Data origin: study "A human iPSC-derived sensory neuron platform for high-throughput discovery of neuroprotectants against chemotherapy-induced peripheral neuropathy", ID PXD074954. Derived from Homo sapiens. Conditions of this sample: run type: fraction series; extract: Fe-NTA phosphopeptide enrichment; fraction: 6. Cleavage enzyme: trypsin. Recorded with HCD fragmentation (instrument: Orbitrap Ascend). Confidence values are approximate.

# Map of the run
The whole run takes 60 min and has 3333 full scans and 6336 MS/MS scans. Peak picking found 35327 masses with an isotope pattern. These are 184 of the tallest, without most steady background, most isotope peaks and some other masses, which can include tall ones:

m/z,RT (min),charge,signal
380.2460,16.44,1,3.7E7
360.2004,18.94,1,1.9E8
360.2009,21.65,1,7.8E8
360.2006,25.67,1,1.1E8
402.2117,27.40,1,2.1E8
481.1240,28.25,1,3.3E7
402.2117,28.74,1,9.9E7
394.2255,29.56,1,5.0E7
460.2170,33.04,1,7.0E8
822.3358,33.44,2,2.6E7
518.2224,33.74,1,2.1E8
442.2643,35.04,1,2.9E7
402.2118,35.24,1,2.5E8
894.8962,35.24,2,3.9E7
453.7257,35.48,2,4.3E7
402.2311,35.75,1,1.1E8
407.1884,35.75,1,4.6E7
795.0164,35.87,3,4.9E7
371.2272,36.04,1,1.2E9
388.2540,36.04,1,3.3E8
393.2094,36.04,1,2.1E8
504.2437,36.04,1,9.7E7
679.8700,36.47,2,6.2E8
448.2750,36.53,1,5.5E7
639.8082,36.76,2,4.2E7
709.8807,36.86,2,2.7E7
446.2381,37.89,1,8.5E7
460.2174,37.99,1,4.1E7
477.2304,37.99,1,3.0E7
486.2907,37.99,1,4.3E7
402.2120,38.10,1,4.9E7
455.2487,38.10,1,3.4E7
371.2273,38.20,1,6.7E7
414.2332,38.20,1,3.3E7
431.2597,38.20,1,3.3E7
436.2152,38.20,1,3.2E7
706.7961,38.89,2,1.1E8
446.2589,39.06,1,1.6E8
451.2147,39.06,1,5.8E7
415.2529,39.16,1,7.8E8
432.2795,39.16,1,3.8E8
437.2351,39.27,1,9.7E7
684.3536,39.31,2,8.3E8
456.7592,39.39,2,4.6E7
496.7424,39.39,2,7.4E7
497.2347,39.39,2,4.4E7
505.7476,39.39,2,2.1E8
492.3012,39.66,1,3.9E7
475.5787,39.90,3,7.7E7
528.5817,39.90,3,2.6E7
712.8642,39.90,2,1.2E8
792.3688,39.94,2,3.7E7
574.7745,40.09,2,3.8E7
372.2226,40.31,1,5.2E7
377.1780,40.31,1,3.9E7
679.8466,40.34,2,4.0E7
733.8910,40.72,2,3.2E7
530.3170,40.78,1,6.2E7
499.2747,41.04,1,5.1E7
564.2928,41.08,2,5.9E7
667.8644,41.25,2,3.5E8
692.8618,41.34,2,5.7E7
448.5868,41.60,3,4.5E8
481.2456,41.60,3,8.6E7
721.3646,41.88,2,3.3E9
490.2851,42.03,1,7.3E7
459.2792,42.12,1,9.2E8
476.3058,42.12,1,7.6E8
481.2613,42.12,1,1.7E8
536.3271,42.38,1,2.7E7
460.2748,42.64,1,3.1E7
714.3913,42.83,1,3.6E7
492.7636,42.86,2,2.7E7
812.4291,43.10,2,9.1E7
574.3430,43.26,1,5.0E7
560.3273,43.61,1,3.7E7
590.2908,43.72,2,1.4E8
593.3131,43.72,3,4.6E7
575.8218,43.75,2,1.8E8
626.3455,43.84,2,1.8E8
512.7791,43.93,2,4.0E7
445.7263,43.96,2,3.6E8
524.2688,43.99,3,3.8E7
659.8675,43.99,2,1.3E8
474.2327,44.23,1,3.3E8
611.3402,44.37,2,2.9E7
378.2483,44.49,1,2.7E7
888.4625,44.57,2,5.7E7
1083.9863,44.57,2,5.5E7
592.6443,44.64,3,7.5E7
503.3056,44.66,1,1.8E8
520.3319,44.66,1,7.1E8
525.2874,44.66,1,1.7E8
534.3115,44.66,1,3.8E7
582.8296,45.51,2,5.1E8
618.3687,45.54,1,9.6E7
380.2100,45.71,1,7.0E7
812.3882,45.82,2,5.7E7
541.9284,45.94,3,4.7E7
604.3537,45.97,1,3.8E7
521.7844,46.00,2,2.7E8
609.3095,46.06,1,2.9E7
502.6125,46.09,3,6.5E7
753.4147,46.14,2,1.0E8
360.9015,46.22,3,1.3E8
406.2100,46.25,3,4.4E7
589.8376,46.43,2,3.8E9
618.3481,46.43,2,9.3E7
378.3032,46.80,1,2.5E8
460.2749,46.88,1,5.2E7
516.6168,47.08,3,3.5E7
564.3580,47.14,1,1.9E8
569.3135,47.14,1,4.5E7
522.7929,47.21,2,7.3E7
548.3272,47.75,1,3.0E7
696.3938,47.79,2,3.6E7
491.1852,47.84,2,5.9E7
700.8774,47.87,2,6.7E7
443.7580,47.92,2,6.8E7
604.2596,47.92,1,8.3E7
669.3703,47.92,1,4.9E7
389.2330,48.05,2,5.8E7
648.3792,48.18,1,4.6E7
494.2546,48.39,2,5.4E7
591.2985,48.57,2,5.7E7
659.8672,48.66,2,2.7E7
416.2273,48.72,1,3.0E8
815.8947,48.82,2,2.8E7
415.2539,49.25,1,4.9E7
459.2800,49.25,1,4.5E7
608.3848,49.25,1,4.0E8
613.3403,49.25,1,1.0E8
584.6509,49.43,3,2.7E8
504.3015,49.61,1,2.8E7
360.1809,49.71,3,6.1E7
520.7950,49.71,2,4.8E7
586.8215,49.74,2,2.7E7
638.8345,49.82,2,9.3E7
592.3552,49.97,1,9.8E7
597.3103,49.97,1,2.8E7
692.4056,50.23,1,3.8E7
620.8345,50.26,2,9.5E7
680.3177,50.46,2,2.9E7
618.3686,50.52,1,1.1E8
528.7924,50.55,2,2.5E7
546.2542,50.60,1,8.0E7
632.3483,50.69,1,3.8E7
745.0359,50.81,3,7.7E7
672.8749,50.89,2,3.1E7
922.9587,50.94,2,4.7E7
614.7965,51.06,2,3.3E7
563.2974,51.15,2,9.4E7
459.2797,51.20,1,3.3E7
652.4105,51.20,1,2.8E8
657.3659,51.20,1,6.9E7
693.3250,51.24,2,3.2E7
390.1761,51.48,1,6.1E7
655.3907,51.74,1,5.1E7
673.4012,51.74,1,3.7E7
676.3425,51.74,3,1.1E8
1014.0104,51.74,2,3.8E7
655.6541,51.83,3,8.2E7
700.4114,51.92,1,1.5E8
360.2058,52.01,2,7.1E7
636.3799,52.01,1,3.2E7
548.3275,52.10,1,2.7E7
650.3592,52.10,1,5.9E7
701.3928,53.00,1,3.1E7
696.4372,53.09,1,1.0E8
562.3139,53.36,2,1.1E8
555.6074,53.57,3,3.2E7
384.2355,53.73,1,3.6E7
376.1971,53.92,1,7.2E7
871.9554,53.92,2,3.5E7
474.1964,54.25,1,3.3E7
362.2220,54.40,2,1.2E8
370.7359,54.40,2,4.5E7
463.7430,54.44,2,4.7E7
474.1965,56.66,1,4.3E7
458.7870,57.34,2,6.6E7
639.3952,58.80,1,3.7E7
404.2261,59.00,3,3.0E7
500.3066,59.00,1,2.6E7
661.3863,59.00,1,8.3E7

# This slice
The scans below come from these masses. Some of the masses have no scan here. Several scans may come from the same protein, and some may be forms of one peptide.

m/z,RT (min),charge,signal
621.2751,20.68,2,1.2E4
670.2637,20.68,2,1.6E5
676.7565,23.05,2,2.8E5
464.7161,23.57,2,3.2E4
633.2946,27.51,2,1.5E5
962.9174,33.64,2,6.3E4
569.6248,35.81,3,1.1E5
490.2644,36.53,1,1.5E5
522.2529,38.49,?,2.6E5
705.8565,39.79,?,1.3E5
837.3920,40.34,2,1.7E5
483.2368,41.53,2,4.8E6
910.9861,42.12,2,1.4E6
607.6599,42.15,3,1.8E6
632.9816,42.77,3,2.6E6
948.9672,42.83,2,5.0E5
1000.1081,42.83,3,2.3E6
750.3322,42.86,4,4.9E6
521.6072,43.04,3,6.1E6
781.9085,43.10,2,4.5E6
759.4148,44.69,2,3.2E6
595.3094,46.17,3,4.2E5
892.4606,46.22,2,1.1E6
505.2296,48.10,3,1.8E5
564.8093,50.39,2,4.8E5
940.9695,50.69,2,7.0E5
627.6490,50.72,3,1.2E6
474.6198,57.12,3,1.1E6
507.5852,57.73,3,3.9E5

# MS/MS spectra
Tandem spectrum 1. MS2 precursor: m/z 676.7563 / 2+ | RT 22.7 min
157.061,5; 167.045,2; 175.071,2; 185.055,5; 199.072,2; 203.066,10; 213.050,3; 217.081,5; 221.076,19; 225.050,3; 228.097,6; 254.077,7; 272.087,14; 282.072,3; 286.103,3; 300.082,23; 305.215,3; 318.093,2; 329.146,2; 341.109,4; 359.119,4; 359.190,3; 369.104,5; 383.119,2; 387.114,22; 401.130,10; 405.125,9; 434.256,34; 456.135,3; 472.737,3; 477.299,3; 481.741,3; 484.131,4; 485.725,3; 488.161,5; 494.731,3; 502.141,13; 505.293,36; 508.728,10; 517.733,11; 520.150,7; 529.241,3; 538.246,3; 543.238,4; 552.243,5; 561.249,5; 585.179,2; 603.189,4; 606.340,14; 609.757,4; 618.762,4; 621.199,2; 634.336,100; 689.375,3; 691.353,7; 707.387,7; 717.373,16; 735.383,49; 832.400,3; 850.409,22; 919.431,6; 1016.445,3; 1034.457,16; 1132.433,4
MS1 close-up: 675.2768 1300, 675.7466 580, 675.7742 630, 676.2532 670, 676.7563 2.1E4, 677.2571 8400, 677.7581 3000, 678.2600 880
Rank 1: (tmtpro)-EAETDS(ph)DSD, 0.98
Protein: U5 small nuclear ribonucleoprotein 200 kDa helicase (SNRNP200, O75643)
Assignments: 221.076: y2 | 434.256: b1 | 505.293: b2 | 634.336: b3 | 735.383: b4 | 850.409: b5 | 1132.433: b7 | 203.066: y2-H2O | 318.093: y3-H2O | 405.125: y4-H3PO4 | 520.150: y5-H3PO4 | 621.199: y6-H3PO4 | 717.373: b4-H2O | 832.400: b5-H2O | 919.431: b6-H3PO4 | 1034.457: b7-H3PO4 | 477.299: a2 | 606.340: a3 | 707.387: a4 | 199.072: internal-TD-H2O | 217.081: internal-TD | 305.215: whole tag

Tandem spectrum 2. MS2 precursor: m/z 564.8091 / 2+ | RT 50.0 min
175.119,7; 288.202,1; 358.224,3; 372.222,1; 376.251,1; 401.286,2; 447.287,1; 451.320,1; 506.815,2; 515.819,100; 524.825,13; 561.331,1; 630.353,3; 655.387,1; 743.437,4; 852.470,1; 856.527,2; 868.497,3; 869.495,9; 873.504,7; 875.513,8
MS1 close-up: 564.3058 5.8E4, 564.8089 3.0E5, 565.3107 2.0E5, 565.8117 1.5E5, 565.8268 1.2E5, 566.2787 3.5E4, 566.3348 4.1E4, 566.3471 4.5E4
Rank 1: (tmtpro)-AANS(ph)LLR, 0.99
Protein: Guanine nucleotide-binding protein-like 1 (GNL1, P36915)
Assignments: 175.119: y1 | 288.202: y2 | 401.286: y3 | 376.251: b1 | 447.287: b2 | 561.331: b3 | 655.387: y6-H3PO4 | 630.353: b4-H3PO4 | 743.437: b5-H3PO4 | 856.527: b6-H3PO4 | 515.819: prec-H3PO4(2+)

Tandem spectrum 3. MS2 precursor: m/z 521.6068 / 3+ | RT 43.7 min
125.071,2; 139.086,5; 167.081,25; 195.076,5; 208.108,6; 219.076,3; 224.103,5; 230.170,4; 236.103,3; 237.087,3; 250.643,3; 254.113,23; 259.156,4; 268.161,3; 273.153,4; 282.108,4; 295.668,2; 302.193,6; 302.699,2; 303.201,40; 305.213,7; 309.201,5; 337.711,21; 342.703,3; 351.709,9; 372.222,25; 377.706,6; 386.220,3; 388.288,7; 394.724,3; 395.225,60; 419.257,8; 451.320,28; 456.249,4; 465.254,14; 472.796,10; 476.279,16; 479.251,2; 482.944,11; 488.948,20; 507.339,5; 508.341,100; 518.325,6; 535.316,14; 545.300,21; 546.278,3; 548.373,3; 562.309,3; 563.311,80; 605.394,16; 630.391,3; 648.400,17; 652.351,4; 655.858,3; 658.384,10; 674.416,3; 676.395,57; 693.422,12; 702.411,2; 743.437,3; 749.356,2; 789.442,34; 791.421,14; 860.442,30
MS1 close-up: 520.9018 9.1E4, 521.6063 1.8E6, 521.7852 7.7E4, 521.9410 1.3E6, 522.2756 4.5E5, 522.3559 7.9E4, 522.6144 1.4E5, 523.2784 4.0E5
Rank 1: (tmtpro)-NGSLDS(ph)PGK(tmtpro), 0.99
Protein: Nuclear migration protein nudC (NUDC, Q9Y266)
Assignments: 451.320: y1 | 508.341: y2 | 605.394: y3 | 303.201: y3(2+) | 419.257: b1 | 476.279: b2 | 563.311: b3 | 676.395: b4 | 791.421: b5 | 674.416: y4-H3PO4 | 337.711: y4-H3PO4(2+) | 789.442: y5-H3PO4 | 395.225: y5-H3PO4(2+) | 545.300: b3-H2O | 658.384: b4-H2O | 860.442: b6-H3PO4 | 535.316: a3 | 648.400: a4 | 488.948: prec-H3PO4(3+) | 305.213: whole tag

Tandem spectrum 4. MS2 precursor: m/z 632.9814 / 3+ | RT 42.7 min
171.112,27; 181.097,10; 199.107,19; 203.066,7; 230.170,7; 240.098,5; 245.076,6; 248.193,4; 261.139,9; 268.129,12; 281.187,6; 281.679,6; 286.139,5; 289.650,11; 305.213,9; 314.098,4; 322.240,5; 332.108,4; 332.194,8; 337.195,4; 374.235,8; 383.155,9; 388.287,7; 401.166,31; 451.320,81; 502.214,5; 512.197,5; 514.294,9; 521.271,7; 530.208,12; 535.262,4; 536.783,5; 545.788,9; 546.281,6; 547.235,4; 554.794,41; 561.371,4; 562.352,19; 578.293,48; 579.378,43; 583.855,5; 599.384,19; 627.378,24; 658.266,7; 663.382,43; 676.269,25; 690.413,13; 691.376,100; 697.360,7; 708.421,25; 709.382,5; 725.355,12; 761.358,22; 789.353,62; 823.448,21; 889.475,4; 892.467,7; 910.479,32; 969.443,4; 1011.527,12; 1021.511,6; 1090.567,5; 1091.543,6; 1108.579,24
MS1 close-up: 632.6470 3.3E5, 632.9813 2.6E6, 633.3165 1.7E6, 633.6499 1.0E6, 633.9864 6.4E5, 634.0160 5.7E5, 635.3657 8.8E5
Rank 1: (tmtpro)-S(ph)M(ox)GLPTSDEQK(tmtpro), 0.99
Protein: Nuclear migration protein nudC (NUDC, Q9Y266)
Assignments: 451.320: y1 | 579.378: y2 | 708.421: y3 | 823.448: y4 | 910.479: y5 | 1011.527: y6 | 1108.579: y7 | 554.794: y7(2+) | 676.269: b3 | 789.353: b4 | 561.371: y2-H2O | 562.352: y2-NH3 | 281.679: y2-NH3(2+) | 690.413: y3-H2O | 892.467: y5-H2O | 1090.567: y7-H2O | 545.788: y7-H2O(2+) | 546.281: y7-NH3(2+) | 521.271: b2-H3PO4 | 578.293: b3-H3PO4 | 691.376: b4-H3PO4 | 725.355: b4-CH4SO | 889.475: b6-H3PO4 | 969.443: b6-H2O | 1091.543: b8-H3PO4 | 761.358: a4 | 171.112: internal-GL | 181.097: internal-PT-H2O | 199.107: internal-PT | 203.066: internal-SD | 245.076: internal-DE | 268.129: internal-PTS-H2O | 286.139: internal-PTS | 314.098: internal-SDE-H2O | 332.108: internal-SDE | 401.166: internal-PTSD | 530.208: internal-PTSDE | 658.266: internal-PTSDEQ | 305.213: whole tag

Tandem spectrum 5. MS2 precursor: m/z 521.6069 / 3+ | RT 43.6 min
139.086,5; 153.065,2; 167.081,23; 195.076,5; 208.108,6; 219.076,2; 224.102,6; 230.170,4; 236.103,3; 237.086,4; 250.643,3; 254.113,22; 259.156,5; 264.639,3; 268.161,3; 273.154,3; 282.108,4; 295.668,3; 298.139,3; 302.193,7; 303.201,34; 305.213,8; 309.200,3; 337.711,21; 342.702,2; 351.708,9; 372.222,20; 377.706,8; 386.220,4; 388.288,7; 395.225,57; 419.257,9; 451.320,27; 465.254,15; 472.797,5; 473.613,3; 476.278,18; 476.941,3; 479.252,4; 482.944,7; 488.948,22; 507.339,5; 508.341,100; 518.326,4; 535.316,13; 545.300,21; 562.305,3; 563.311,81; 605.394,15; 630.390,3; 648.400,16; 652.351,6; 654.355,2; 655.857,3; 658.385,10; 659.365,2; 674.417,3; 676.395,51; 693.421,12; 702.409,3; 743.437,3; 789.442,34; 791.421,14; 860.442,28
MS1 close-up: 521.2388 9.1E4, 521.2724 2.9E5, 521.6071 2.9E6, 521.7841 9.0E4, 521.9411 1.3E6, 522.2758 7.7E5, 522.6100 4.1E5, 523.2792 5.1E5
The same precursor as scan 3 and at about the same time. Recurring here: that scan's b2, b3, b4, b5, y1, y2, y3 and y3(2+).
Rank 1: (tmtpro)-NGSLDS(ph)PGK(tmtpro), 0.99
Protein: Nuclear migration protein nudC (NUDC, Q9Y266)
Assignments: 451.320: y1 | 508.341: y2 | 605.394: y3 | 303.201: y3(2+) | 419.257: b1 | 476.278: b2 | 563.311: b3 | 676.395: b4 | 791.421: b5 | 674.417: y4-H3PO4 | 337.711: y4-H3PO4(2+) | 789.442: y5-H3PO4 | 395.225: y5-H3PO4(2+) | 545.300: b3-H2O | 658.385: b4-H2O | 659.365: b4-NH3 | 860.442: b6-H3PO4 | 535.316: a3 | 648.400: a4 | 488.948: prec-H3PO4(3+) | 305.213: whole tag

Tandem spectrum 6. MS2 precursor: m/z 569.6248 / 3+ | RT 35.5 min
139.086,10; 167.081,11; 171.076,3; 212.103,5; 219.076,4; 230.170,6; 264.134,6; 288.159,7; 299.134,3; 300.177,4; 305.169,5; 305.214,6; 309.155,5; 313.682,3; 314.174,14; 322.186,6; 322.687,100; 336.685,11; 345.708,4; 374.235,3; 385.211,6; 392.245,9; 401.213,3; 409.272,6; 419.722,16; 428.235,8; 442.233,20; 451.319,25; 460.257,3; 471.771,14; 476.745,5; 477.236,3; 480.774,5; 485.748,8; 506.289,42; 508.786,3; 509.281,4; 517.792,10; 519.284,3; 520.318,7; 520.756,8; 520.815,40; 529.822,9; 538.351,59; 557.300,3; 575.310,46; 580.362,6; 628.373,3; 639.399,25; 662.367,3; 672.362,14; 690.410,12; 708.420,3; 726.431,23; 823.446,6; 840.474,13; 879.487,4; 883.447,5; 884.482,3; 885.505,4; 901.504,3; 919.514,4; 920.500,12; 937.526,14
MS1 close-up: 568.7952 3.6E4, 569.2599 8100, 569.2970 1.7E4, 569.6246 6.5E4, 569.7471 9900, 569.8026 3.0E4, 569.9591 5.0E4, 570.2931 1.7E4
Rank 1: (tmtpro)-SNS(ph)PPNSTSK(tmtpro), 0.99
Protein: Phosphatidylinositol 3,4,5-trisphosphate-dependent Rac exchanger 2 protein (PREX2, Q70Z35)
Assignments: 451.319: y1 | 538.351: y2 | 639.399: y3 | 726.431: y4 | 840.474: y5 | 937.526: y6 | 517.792: y7(2+) | 392.245: b1 | 506.289: b2 | 708.420: y4-H2O | 823.446: y5-NH3 | 919.514: y6-H2O | 920.500: y6-NH3 | 460.257: y6-H2O(2+) | 508.786: y7-H2O(2+) | 509.281: y7-NH3(2+) | 575.310: b3-H3PO4 | 672.362: b4-H3PO4 | 212.103: internal-PN | 299.134: internal-PNS | 309.155: internal-PPN | 305.214: whole tag

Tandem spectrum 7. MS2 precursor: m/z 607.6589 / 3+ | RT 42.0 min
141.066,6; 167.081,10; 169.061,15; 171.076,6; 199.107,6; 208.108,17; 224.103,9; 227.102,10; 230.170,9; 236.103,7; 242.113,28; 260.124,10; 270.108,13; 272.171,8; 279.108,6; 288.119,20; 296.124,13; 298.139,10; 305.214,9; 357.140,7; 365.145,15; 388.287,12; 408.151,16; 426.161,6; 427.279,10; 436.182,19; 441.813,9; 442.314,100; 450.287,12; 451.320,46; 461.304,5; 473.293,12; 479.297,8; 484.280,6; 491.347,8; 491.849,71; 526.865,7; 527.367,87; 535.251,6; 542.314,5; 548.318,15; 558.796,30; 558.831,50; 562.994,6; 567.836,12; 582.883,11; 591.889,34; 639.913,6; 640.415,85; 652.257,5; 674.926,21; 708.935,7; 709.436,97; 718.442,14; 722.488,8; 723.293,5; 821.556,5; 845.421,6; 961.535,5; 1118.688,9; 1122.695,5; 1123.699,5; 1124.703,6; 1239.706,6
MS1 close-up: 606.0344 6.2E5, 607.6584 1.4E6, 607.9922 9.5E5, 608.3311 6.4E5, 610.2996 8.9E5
Rank 1: (ac)-SGTSS(ph)PEAVK(tmtpro)K(tmtpro), 0.98
Protein: Protein MON2 homolog (MON2, Q7Z3U7)
Assignments: 451.320: y1 | 442.314: y2(2+) | 491.849: y3(2+) | 527.367: y4(2+) | 591.889: y5(2+) | 640.415: y6(2+) | 288.119: b3 | 582.883: y5-H2O(2+) | 674.926: y7-H3PO4(2+) | 718.442: y8-H3PO4(2+) | 169.061: b2-H2O | 270.108: b3-H2O | 357.140: b4-H2O | 260.124: a3 | 199.107: internal-PE-CO | 227.102: internal-PE | 298.139: internal-PEA | 305.214: whole tag

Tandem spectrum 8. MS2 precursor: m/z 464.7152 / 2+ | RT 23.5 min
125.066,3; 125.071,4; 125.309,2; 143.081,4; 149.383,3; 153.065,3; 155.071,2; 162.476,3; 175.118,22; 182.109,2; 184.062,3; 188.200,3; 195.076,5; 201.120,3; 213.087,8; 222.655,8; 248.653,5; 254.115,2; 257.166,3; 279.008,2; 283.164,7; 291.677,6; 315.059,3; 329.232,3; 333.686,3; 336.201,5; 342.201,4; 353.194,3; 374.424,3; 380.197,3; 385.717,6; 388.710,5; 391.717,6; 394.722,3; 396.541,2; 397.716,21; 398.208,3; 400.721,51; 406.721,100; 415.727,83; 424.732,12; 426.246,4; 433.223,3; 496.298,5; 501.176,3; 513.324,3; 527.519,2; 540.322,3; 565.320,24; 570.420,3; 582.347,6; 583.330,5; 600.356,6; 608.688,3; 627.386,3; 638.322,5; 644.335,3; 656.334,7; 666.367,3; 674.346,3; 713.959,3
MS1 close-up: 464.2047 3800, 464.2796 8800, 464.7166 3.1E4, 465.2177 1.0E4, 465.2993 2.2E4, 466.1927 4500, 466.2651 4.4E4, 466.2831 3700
Rank 1: not identified

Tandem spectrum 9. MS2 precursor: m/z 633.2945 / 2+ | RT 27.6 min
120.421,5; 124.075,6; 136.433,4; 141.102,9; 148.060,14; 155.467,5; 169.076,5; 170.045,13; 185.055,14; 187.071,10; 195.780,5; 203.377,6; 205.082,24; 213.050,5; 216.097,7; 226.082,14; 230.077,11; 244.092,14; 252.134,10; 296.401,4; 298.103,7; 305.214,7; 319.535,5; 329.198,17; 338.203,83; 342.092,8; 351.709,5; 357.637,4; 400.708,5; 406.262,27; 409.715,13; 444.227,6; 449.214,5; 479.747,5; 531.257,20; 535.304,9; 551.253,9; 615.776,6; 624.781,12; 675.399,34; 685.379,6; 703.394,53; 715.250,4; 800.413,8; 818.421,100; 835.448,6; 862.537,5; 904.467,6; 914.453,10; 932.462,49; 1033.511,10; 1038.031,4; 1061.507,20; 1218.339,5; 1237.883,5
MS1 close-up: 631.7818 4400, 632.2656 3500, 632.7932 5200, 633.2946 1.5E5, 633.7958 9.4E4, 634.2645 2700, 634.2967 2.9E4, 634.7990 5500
Rank 1: (tmtpro)-TES(-h2o)VDNEGE, 0.85
Protein: High mobility group nucleosome-binding domain-containing protein 3 (HMGN3, Q15651)
Assignments: 148.060: y1 | 205.082: y2 | 406.262: b1 | 535.304: b2 | 703.394: b4 | 818.421: b5 | 932.462: b6 | 1061.507: b7 | 187.071: y2-H2O | 685.379: b4-H2O | 800.413: b5-H2O | 914.453: b6-H2O | 675.399: a4 | 904.467: a6 | 1033.511: a7 | 624.781: prec-NH3(2+) | 216.097: internal-NE-CO | 226.082: internal-NE-H2O | 230.077: internal-DN | 244.092: internal-NE | 305.214: whole tag

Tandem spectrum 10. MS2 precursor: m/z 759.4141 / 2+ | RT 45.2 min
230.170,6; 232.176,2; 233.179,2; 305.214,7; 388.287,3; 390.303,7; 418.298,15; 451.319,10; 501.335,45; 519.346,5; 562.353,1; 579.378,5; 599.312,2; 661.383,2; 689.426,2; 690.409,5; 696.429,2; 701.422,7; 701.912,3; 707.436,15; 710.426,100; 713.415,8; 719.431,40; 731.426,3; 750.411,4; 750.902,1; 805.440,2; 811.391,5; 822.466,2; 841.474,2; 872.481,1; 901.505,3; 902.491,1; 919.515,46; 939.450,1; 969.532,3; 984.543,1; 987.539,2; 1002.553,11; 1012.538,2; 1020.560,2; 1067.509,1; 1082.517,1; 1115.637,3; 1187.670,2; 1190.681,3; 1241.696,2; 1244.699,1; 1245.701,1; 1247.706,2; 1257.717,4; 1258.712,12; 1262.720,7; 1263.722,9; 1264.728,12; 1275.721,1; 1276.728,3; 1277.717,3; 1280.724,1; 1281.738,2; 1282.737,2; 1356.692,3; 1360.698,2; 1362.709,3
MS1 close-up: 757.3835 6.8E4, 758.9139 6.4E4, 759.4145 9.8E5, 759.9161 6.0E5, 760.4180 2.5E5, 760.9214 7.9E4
Rank 1: (tmtpro)-IT(ph)PDQQK(tmtpro), 0.99
Protein: Ras-related protein Rab-8A (RAB8A, P61006)
Assignments: 451.319: y1 | 579.378: y2 | 707.436: y3 | 822.466: y4 | 919.515: y5 | 418.298: b1 | 599.312: b2 | 811.391: b4 | 939.450: b5 | 1067.509: b6 | 562.353: y2-NH3 | 689.426: y3-H2O | 690.409: y3-NH3 | 805.440: y4-NH3 | 901.505: y5-H2O | 902.491: y5-NH3 | 1002.553: y6-H3PO4 | 1082.517: y6-H2O | 501.335: b2-H3PO4 | 713.415: b4-H3PO4 | 841.474: b5-H3PO4 | 969.532: b6-H3PO4 | 390.303: a1 | 710.426: prec-H3PO4(2+) | 750.411: prec-H2O(2+) | 750.902: prec-NH3(2+) | 305.214: whole tag

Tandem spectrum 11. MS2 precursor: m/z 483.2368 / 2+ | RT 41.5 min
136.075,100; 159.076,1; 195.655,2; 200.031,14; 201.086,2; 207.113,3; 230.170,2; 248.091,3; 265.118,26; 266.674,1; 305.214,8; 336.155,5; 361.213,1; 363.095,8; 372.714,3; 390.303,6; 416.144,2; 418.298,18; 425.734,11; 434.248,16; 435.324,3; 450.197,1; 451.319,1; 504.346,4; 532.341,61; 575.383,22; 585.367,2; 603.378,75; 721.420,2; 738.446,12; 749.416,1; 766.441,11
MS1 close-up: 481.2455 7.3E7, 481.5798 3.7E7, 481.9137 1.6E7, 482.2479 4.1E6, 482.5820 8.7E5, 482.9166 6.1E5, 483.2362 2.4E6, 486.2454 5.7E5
Rank 1: (ac)-S(ph)TPARRR, 0.40 or (ac)-ST(ph)PARRR, 0.20
Protein: Ubiquitin-conjugating enzyme E2 A (UBE2A, P49459) (or a close relative), if the peptide is right
Assignments for the first candidate: 738.446: y6-H2O | 434.248: prec-H3PO4(2+)

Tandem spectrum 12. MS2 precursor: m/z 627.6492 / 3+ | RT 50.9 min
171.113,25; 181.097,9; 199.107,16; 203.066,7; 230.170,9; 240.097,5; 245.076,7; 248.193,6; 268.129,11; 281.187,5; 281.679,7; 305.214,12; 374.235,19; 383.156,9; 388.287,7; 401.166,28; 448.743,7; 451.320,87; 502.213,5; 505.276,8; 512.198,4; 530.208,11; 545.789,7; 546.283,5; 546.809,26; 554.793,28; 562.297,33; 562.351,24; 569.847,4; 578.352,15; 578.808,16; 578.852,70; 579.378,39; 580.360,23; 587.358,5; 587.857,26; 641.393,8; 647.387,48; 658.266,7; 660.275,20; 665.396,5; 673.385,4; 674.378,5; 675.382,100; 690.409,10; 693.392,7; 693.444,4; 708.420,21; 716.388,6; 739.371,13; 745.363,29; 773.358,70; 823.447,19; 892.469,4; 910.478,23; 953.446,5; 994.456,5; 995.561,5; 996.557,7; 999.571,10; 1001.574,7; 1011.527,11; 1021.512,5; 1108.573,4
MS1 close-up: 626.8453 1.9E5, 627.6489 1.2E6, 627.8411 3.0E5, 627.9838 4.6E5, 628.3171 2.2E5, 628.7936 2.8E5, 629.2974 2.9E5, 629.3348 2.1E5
Against scan 4, the neutral mass is about 16.00 Da lighter. Recurring here: scan 4's y1, y2, y3, y4, y5, y6, y7 and y7(2+). Moved by the same mass: scan 4's b3 to 660.275, b4 to 773.358.
Rank 1: (tmtpro)-S(ph)MGLPTSDEQK(tmtpro), 0.99
Protein: Nuclear migration protein nudC (NUDC, Q9Y266)
Assignments: 451.320: y1 | 579.378: y2 | 708.420: y3 | 823.447: y4 | 910.478: y5 | 1011.527: y6 | 1108.573: y7 | 554.793: y7(2+) | 660.275: b3 | 773.358: b4 | 562.351: y2-NH3 | 281.679: y2-NH3(2+) | 690.409: y3-H2O | 892.469: y5-H2O | 545.789: y7-H2O(2+) | 546.283: y7-NH3(2+) | 505.276: b2-H3PO4 | 562.297: b3-H3PO4 | 675.382: b4-H3PO4 | 953.446: b6-H2O | 745.363: a4 | 171.113: internal-GL | 181.097: internal-PT-H2O | 199.107: internal-PT | 203.066: internal-SD | 245.076: internal-DE | 401.166: internal-PTSD | 530.208: internal-PTSDE | 658.266: internal-PTSDEQ | 305.214: whole tag

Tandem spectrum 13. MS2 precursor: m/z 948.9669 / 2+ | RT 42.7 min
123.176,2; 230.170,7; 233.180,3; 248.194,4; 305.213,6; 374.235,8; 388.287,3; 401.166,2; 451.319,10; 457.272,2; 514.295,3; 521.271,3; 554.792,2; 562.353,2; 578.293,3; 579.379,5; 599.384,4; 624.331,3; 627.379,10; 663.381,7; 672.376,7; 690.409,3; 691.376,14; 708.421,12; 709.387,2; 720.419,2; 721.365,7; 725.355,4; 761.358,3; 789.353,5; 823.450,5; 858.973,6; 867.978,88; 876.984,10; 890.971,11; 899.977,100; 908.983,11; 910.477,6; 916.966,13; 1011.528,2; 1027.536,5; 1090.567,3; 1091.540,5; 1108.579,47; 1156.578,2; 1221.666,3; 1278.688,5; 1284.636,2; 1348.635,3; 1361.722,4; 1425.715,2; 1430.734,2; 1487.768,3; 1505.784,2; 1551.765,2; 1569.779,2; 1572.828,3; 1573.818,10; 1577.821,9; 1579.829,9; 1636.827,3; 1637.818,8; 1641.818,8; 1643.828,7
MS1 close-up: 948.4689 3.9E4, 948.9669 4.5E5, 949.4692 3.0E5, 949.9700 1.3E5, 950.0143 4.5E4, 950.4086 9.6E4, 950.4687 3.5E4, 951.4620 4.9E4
The same neutral mass as scan 4, in a different charge state and at about the same time. Shared peaks include scan 4's y1, y2, y3, y4, y5, y6, y7 and y7(2+).
Rank 1: (tmtpro)-S(ph)M(ox)GLPTSDEQK(tmtpro), 0.99
Protein: Nuclear migration protein nudC (NUDC, Q9Y266)
Assignments: 451.319: y1 | 579.379: y2 | 708.421: y3 | 823.450: y4 | 910.477: y5 | 1011.528: y6 | 1108.579: y7 | 554.792: y7(2+) | 1221.666: y8 | 1278.688: y9 | 1425.715: y10 | 789.353: b4 | 562.353: y2-NH3 | 690.409: y3-H2O | 1090.567: y7-H2O | 1361.722: y10-CH4SO | 521.271: b2-H3PO4 | 578.293: b3-H3PO4 | 691.376: b4-H3PO4 | 725.355: b4-CH4SO | 1091.540: b8-H3PO4 | 1348.635: b10-H3PO4 | 761.358: a4 | 899.977: prec-H3PO4(2+) | 916.966: prec-CH4SO(2+) | 401.166: internal-PTSD | 305.213: whole tag

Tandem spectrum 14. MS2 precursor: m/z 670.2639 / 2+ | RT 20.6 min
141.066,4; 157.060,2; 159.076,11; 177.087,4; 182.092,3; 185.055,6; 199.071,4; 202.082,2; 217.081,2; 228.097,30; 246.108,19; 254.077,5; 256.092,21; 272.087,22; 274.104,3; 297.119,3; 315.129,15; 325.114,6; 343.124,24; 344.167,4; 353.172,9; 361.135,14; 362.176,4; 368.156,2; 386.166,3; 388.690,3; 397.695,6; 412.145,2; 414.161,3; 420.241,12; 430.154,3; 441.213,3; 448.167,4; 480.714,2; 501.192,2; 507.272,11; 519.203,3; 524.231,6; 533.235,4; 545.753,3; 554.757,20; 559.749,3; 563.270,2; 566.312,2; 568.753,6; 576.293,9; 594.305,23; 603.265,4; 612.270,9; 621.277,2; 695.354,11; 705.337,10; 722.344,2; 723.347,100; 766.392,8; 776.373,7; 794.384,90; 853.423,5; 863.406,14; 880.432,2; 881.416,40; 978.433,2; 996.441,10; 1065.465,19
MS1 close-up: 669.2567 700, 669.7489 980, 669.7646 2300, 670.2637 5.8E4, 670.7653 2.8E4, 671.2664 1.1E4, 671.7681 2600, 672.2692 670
Rank 1: (tmtpro)-DSSEASDS(ph)AS, 0.99
Protein: N-alpha-acetyltransferase 10 (NAA10, P41227)
Assignments: 177.087: y2 | 420.241: b1 | 507.272: b2 | 594.305: b3 | 723.347: b4 | 794.384: b5 | 881.416: b6 | 996.441: b7 | 159.076: y2-H2O | 246.108: y3-H3PO4 | 361.135: y4-H3PO4 | 448.167: y5-H3PO4 | 519.203: y6-H3PO4 | 576.293: b3-H2O | 705.337: b4-H2O | 776.373: b5-H2O | 863.406: b6-H2O | 978.433: b7-H2O | 1065.465: b8-H3PO4 | 566.312: a3 | 695.354: a4 | 766.392: a5 | 853.423: a6 | 621.277: prec-H3PO4(2+) | 199.071: internal-SE-H2O | 217.081: internal-SE | 256.092: internal-ASD-H2O | 274.104: internal-ASD

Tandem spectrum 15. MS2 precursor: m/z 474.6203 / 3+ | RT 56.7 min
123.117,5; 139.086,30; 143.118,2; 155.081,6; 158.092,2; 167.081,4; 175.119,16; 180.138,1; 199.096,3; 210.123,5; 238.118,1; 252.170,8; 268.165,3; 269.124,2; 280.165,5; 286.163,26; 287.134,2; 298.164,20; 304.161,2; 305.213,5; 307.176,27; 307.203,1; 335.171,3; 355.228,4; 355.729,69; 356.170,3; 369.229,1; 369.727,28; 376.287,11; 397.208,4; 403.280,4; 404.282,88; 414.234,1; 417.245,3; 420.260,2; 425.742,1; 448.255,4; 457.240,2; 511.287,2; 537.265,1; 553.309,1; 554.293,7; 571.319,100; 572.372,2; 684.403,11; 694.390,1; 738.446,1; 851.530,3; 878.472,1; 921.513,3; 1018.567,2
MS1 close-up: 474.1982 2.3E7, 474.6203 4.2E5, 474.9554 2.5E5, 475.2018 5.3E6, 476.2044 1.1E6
Rank 1: (tmtpro)-VPAS(-h2o)PLPGLER, 0.90
Protein: Serine/threonine-protein kinase MARK2 (MARK2, Q7KZI7)
Assignments: 175.119: y1 | 304.161: y2 | 417.245: y3 | 571.319: y5 | 286.163: y5(2+) | 684.403: y6 | 425.742: y8(2+) | 921.513: y9 | 1018.567: y10 | 404.282: b1 | 572.372: b3 | 738.446: b5 | 851.530: b6 | 158.092: y1-NH3 | 287.134: y2-NH3 | 457.240: y4-NH3 | 553.309: y5-H2O | 554.293: y5-NH3 | 376.287: a1 | 139.086: internal-S(-h2o)P-CO | 155.081: internal-PG | 167.081: internal-S(-h2o)P | 238.118: internal-PAS(-h2o) | 268.165: internal-LPG | 280.165: internal-S(-h2o)PL | 335.171: internal-PAS(-h2o)P | 397.208: internal-PGLE | 448.255: internal-PAS(-h2o)PL | 305.213: whole tag

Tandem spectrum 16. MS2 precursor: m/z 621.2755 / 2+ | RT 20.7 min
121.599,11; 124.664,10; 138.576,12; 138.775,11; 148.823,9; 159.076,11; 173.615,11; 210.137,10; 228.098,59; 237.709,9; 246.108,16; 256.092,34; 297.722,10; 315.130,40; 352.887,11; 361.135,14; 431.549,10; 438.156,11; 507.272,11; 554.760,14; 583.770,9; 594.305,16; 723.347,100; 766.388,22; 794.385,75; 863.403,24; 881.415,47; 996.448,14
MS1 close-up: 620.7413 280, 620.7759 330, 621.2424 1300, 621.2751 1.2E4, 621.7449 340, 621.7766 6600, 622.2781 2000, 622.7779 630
Rank 1: (tmtpro)-DSSEASDSAS(-h2o), 0.50 or (tmtpro)-DSSEASDS(-h2o)AS, 0.40
Protein: N-alpha-acetyltransferase 10 (NAA10, P41227)
Assignments for the first candidate: 159.076: y2 | 246.108: y3 | 361.135: y4 | 507.272: b2 | 594.305: b3 | 723.347: b4 | 794.385: b5 | 881.415: b6 | 996.448: b7 | 228.098: y3-H2O | 863.403: b6-H2O | 766.388: a5

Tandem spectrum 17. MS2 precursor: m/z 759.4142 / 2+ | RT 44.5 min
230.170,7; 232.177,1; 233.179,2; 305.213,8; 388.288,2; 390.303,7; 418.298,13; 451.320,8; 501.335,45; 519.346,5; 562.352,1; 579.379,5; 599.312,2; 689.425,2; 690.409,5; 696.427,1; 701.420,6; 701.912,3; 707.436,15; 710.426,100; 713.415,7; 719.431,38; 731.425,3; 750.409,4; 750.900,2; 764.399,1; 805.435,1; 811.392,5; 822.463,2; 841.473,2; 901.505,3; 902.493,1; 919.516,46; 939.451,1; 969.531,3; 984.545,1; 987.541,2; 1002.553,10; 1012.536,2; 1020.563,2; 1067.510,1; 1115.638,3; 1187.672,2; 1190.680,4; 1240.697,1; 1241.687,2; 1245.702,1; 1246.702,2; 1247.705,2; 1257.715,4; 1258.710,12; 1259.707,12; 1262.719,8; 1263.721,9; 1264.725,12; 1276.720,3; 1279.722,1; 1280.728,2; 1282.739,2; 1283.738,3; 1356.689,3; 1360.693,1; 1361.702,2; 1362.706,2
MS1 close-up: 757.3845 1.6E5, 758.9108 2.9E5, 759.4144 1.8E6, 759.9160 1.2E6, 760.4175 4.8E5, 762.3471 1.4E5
The same precursor as scan 10. The peaks in common include scan 10's b4, b5, b6, y1, y2, y3, y4 and y5.
Rank 1: (tmtpro)-IT(ph)PDQQK(tmtpro), 0.99
Protein: Ras-related protein Rab-8A (RAB8A, P61006)
Assignments: 451.320: y1 | 579.379: y2 | 707.436: y3 | 822.463: y4 | 919.516: y5 | 418.298: b1 | 599.312: b2 | 811.392: b4 | 939.451: b5 | 1067.510: b6 | 562.352: y2-NH3 | 689.425: y3-H2O | 690.409: y3-NH3 | 805.435: y4-NH3 | 901.505: y5-H2O | 902.493: y5-NH3 | 1002.553: y6-H3PO4 | 501.335: b2-H3PO4 | 713.415: b4-H3PO4 | 841.473: b5-H3PO4 | 969.531: b6-H3PO4 | 390.303: a1 | 710.426: prec-H3PO4(2+) | 750.409: prec-H2O(2+) | 750.900: prec-NH3(2+) | 305.213: whole tag

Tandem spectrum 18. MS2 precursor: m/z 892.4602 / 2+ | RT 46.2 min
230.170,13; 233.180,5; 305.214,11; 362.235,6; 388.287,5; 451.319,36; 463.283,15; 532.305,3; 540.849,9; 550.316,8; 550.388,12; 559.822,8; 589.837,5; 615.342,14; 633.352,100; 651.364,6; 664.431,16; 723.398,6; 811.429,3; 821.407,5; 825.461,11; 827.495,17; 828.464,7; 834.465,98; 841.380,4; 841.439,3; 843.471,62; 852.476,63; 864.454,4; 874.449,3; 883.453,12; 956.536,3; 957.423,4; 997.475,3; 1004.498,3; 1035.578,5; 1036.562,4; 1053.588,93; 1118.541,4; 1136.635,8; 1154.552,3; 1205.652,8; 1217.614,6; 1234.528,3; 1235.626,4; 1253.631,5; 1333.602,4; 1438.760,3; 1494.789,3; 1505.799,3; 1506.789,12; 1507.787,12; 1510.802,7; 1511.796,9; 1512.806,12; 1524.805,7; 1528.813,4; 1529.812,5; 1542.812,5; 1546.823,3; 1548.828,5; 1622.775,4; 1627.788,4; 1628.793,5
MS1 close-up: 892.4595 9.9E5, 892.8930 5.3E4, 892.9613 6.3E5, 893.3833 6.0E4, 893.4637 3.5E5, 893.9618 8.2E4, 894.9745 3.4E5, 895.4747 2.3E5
Rank 1: (tmtpro)-GTST(ph)PEYNVK(tmtpro), 0.99
Protein: Calpain-5 (CAPN5, O15484)
Assignments: 451.319: y1 | 550.388: y2 | 664.431: y3 | 827.495: y4 | 956.536: y5 | 1053.588: y6 | 362.235: b1 | 463.283: b2 | 550.316: b3 | 957.423: b6 | 1234.528: b8 | 1333.602: b9 | 1035.578: y6-H2O | 1036.562: y6-NH3 | 1136.635: y7-H3PO4 | 532.305: b3-H2O | 633.352: b4-H3PO4 | 1235.626: b9-H3PO4 | 843.471: prec-H3PO4(2+) | 883.453: prec-H2O(2+) | 305.214: whole tag

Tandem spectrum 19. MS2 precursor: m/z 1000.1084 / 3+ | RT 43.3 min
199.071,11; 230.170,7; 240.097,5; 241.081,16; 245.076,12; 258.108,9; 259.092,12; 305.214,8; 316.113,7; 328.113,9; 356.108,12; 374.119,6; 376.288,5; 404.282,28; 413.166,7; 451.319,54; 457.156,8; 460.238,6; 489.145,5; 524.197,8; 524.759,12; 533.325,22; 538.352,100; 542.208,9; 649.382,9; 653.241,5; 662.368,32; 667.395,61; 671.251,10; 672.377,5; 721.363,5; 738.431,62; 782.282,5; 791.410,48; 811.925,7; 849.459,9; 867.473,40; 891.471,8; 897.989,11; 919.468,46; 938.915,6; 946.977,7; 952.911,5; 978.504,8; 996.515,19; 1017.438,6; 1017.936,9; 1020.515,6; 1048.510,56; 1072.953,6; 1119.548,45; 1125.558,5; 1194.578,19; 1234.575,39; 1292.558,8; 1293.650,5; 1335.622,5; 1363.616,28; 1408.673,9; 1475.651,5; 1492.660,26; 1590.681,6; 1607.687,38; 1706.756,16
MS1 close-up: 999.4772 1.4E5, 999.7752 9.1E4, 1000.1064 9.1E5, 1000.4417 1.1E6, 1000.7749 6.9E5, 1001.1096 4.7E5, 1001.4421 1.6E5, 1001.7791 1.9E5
Rank 1: (tmtpro)-VEEEQEADEEDVS(ph)EEEAESK(tmtpro), 0.99
Protein: Thioredoxin-related transmembrane protein 1 (TMX1, Q9H3N1)
Assignments: 451.319: y1 | 538.352: y2 | 667.395: y3 | 738.431: y4 | 867.473: y5 | 996.515: y6 | 1125.558: y7 | 1292.558: y8 | 404.282: b1 | 533.325: b2 | 662.368: b3 | 791.410: b4 | 919.468: b5 | 1048.510: b6 | 1119.548: b7 | 1234.575: b8 | 1363.616: b9 | 1492.660: b10 | 1607.687: b11 | 1706.756: b12 | 649.382: y3-H2O | 849.459: y5-H2O | 978.504: y6-H2O | 1194.578: y8-H3PO4 | 1293.650: y9-H3PO4 | 1408.673: y10-H3PO4 | 376.288: a1 | 891.471: a5 | 1020.515: a6 | 1335.622: a9 | 240.097: internal-EQ-H2O | 241.081: internal-EE-H2O | 245.076: internal-DE | 258.108: internal-EQ | 259.092: internal-EE | 316.113: internal-EAD | 356.108: internal-DEE-H2O | 374.119: internal-DEE | 489.145: internal-DEED | 305.214: whole tag

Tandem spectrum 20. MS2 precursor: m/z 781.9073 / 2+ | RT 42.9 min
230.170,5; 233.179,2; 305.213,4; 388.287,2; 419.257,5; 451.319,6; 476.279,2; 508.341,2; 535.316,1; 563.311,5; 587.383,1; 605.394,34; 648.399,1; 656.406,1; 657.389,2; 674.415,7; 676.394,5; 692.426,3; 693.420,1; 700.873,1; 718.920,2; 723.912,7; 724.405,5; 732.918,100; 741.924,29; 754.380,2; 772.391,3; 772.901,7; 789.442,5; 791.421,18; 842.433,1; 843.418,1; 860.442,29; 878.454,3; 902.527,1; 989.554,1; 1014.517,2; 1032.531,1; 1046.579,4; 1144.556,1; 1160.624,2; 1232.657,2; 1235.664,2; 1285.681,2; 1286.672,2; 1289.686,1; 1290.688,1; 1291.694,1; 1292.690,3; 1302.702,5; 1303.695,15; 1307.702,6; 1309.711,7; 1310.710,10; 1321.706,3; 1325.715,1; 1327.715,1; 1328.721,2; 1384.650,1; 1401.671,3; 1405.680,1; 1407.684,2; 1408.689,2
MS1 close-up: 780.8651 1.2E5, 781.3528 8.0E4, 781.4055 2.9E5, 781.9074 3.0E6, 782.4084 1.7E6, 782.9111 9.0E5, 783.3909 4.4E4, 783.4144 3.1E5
The same neutral mass as scan 5, in a different charge state. Recurring here: that scan's b1, b2, b3, b4, b5, y1, y2 and y3.
Rank 1: (tmtpro)-NGSLDS(ph)PGK(tmtpro), 0.99
Protein: Nuclear migration protein nudC (NUDC, Q9Y266)
Assignments: 451.319: y1 | 508.341: y2 | 605.394: y3 | 772.391: y4 | 1144.556: y8 | 419.257: b1 | 476.279: b2 | 563.311: b3 | 676.394: b4 | 791.421: b5 | 587.383: y3-H2O | 674.415: y4-H3PO4 | 754.380: y4-H2O | 789.442: y5-H3PO4 | 902.527: y6-H3PO4 | 989.554: y7-H3PO4 | 1046.579: y8-H3PO4 | 860.442: b6-H3PO4 | 1014.517: b8-H3PO4 | 535.316: a3 | 648.399: a4 | 732.918: prec-H3PO4(2+) | 772.901: prec-H2O(2+) | 305.213: whole tag

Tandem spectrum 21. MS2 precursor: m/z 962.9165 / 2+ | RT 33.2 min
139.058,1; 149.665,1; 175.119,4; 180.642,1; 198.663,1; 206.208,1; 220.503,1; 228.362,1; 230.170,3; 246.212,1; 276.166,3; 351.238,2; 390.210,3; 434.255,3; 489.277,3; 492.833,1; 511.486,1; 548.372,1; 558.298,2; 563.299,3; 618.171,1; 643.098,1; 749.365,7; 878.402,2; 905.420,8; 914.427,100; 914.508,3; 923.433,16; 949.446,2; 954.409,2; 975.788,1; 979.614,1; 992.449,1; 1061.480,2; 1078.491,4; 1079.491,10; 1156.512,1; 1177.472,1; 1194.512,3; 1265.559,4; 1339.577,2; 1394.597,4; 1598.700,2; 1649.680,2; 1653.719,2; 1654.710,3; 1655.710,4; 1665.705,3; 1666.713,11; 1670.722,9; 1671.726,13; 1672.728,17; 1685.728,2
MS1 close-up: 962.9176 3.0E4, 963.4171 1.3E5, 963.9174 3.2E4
Rank 1: (tmtpro)-EEADENYNS(ph)VNTR, 0.90
Protein: Syntaxin-4 (STX4, Q12846)
Assignments: 175.119: y1 | 276.166: y2 | 390.210: y3 | 489.277: y4 | 434.255: b1 | 563.299: b2 | 749.365: b4 | 878.402: b5 | 992.449: b6 | 1649.680: b11 | 558.298: y5-H3PO4 | 949.446: y8-H3PO4 | 1078.491: y9-H3PO4 | 954.409: prec-NH3(2+)

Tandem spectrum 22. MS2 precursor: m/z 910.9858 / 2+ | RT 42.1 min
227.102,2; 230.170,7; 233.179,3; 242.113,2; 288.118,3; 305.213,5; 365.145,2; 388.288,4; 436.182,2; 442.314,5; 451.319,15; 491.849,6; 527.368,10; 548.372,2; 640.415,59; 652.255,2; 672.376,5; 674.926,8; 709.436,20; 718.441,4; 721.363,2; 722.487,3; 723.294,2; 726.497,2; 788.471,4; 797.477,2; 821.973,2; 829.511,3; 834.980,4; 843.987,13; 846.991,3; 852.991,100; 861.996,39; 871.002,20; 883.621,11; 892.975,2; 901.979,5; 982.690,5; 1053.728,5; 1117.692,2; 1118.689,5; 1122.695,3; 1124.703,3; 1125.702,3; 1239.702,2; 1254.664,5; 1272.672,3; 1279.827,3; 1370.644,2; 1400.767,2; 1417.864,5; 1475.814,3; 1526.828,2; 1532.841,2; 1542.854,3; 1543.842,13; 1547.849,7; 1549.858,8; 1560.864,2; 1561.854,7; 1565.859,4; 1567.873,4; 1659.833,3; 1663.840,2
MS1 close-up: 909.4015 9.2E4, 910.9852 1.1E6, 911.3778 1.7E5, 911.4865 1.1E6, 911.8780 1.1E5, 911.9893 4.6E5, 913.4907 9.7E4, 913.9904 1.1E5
Same neutral mass as scan 7, at another charge and at about the same time. Shared peaks include scan 7's b3, y1 and y6(2+).
Rank 1: (ac)-SGTSS(ph)PEAVK(tmtpro)K(tmtpro), 0.99
Protein: Protein MON2 homolog (MON2, Q7Z3U7)
Assignments: 451.319: y1 | 883.621: y2 | 982.690: y3 | 1053.728: y4 | 1279.827: y6 | 640.415: y6(2+) | 288.118: b3 | 1370.644: b10 | 674.926: y7-H3PO4(2+) | 718.441: y8-H3PO4(2+) | 797.477: y10-H3PO4(2+) | 1272.672: b10-H3PO4 | 861.996: prec-H3PO4(2+) | 901.979: prec-H2O(2+) | 829.511: internal-PEAVK(tmtpro) | 305.213: whole tag

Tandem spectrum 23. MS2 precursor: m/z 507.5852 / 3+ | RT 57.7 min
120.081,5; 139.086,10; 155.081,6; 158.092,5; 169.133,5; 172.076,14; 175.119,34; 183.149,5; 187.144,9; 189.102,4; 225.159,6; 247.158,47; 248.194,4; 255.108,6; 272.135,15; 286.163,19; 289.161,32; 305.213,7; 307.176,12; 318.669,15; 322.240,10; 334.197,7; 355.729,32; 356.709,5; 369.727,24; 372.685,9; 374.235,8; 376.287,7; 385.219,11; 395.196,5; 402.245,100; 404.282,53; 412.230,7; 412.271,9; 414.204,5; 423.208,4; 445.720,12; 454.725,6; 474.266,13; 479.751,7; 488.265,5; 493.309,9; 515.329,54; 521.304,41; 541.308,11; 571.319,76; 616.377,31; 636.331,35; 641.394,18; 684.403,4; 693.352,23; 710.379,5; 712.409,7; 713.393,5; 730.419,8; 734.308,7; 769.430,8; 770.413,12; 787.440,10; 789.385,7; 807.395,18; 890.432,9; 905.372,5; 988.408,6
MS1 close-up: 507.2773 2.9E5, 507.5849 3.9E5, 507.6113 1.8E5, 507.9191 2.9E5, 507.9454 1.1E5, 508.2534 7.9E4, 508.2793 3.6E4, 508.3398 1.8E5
Rank 1: (tmtpro)-S(ph)FDGNTLLNR, 0.99
Protein: Tyrosine-protein phosphatase non-receptor type 12 (PTPN12, Q05209)
Assignments: 175.119: y1 | 289.161: y2 | 402.245: y3 | 515.329: y4 | 616.377: y5 | 730.419: y6 | 787.440: y7 | 734.308: b3 | 905.372: b5 | 158.092: y1-NH3 | 272.135: y2-NH3 | 385.219: y3-NH3 | 712.409: y6-H2O | 713.393: y6-NH3 | 356.709: y6-H2O(2+) | 769.430: y7-H2O | 770.413: y7-NH3 | 521.304: b2-H3PO4 | 636.331: b3-H3PO4 | 693.352: b4-H3PO4 | 807.395: b5-H3PO4 | 988.408: b6-H2O | 120.081: imm F | 305.213: whole tag

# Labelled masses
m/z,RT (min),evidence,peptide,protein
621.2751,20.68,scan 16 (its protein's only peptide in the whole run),(tmtpro)-DSSEASDSAS(-h2o) (site uncertain),NAA10 (rests on one peptide)
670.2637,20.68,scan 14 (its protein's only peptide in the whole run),(tmtpro)-DSSEASDS(ph)AS,NAA10 (rests on one peptide)
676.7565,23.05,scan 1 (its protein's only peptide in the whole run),(tmtpro)-EAETDS(ph)DSD,SNRNP200 (rests on one peptide)
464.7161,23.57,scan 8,unlabelled,-
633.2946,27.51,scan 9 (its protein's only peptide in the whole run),(tmtpro)-TES(-h2o)VDNEGE,HMGN3 (rests on one peptide)
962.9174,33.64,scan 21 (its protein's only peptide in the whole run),(tmtpro)-EEADENYNS(ph)VNTR,STX4 (rests on one peptide)
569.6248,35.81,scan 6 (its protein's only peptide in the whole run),(tmtpro)-SNS(ph)PPNSTSK(tmtpro),PREX2 (rests on one peptide)
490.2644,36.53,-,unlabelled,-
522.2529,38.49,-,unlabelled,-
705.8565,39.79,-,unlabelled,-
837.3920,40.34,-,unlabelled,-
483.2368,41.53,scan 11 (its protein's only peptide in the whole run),(ac)-S(ph)TPARRR (only a guess),"UBE2A (or a close relative), if the peptide is right (rests on one peptide)"
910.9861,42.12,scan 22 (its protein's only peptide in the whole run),(ac)-SGTSS(ph)PEAVK(tmtpro)K(tmtpro),MON2 (rests on one peptide)
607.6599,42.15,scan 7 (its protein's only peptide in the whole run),(ac)-SGTSS(ph)PEAVK(tmtpro)K(tmtpro),MON2 (rests on one peptide)
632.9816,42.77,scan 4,(tmtpro)-S(ph)M(ox)GLPTSDEQK(tmtpro),NUDC
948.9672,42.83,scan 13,(tmtpro)-S(ph)M(ox)GLPTSDEQK(tmtpro),NUDC
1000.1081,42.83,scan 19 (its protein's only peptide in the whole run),(tmtpro)-VEEEQEADEEDVS(ph)EEEAESK(tmtpro),TMX1 (rests on one peptide)
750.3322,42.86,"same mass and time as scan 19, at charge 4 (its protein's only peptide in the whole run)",(tmtpro)-VEEEQEADEEDVS(ph)EEEAESK(tmtpro),TMX1 (rests on one peptide)
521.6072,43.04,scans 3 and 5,(tmtpro)-NGSLDS(ph)PGK(tmtpro),NUDC
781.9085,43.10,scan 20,(tmtpro)-NGSLDS(ph)PGK(tmtpro),NUDC
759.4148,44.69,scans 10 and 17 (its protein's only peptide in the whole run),(tmtpro)-IT(ph)PDQQK(tmtpro),RAB8A (rests on one peptide)
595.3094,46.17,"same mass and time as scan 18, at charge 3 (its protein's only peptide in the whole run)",(tmtpro)-GTST(ph)PEYNVK(tmtpro),CAPN5 (rests on one peptide)
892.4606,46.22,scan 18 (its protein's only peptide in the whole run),(tmtpro)-GTST(ph)PEYNVK(tmtpro),CAPN5 (rests on one peptide)
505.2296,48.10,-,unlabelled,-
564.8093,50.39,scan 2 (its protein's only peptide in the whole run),(tmtpro)-AANS(ph)LLR,GNL1 (rests on one peptide)
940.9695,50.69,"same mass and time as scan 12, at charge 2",(tmtpro)-S(ph)MGLPTSDEQK(tmtpro),NUDC
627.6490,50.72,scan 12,(tmtpro)-S(ph)MGLPTSDEQK(tmtpro),NUDC
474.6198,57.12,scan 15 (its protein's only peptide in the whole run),(tmtpro)-VPAS(-h2o)PLPGLER,MARK2 (rests on one peptide)
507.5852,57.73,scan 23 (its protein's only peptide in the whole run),(tmtpro)-S(ph)FDGNTLLNR,PTPN12 (rests on one peptide)

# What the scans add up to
- Scans 3, 4, 5, 12, 13 and 20: 2 peptides of Nuclear migration protein nudC (NUDC, Q9Y266). These scans cover residues 134-142 and 298-308 of its 331 residues.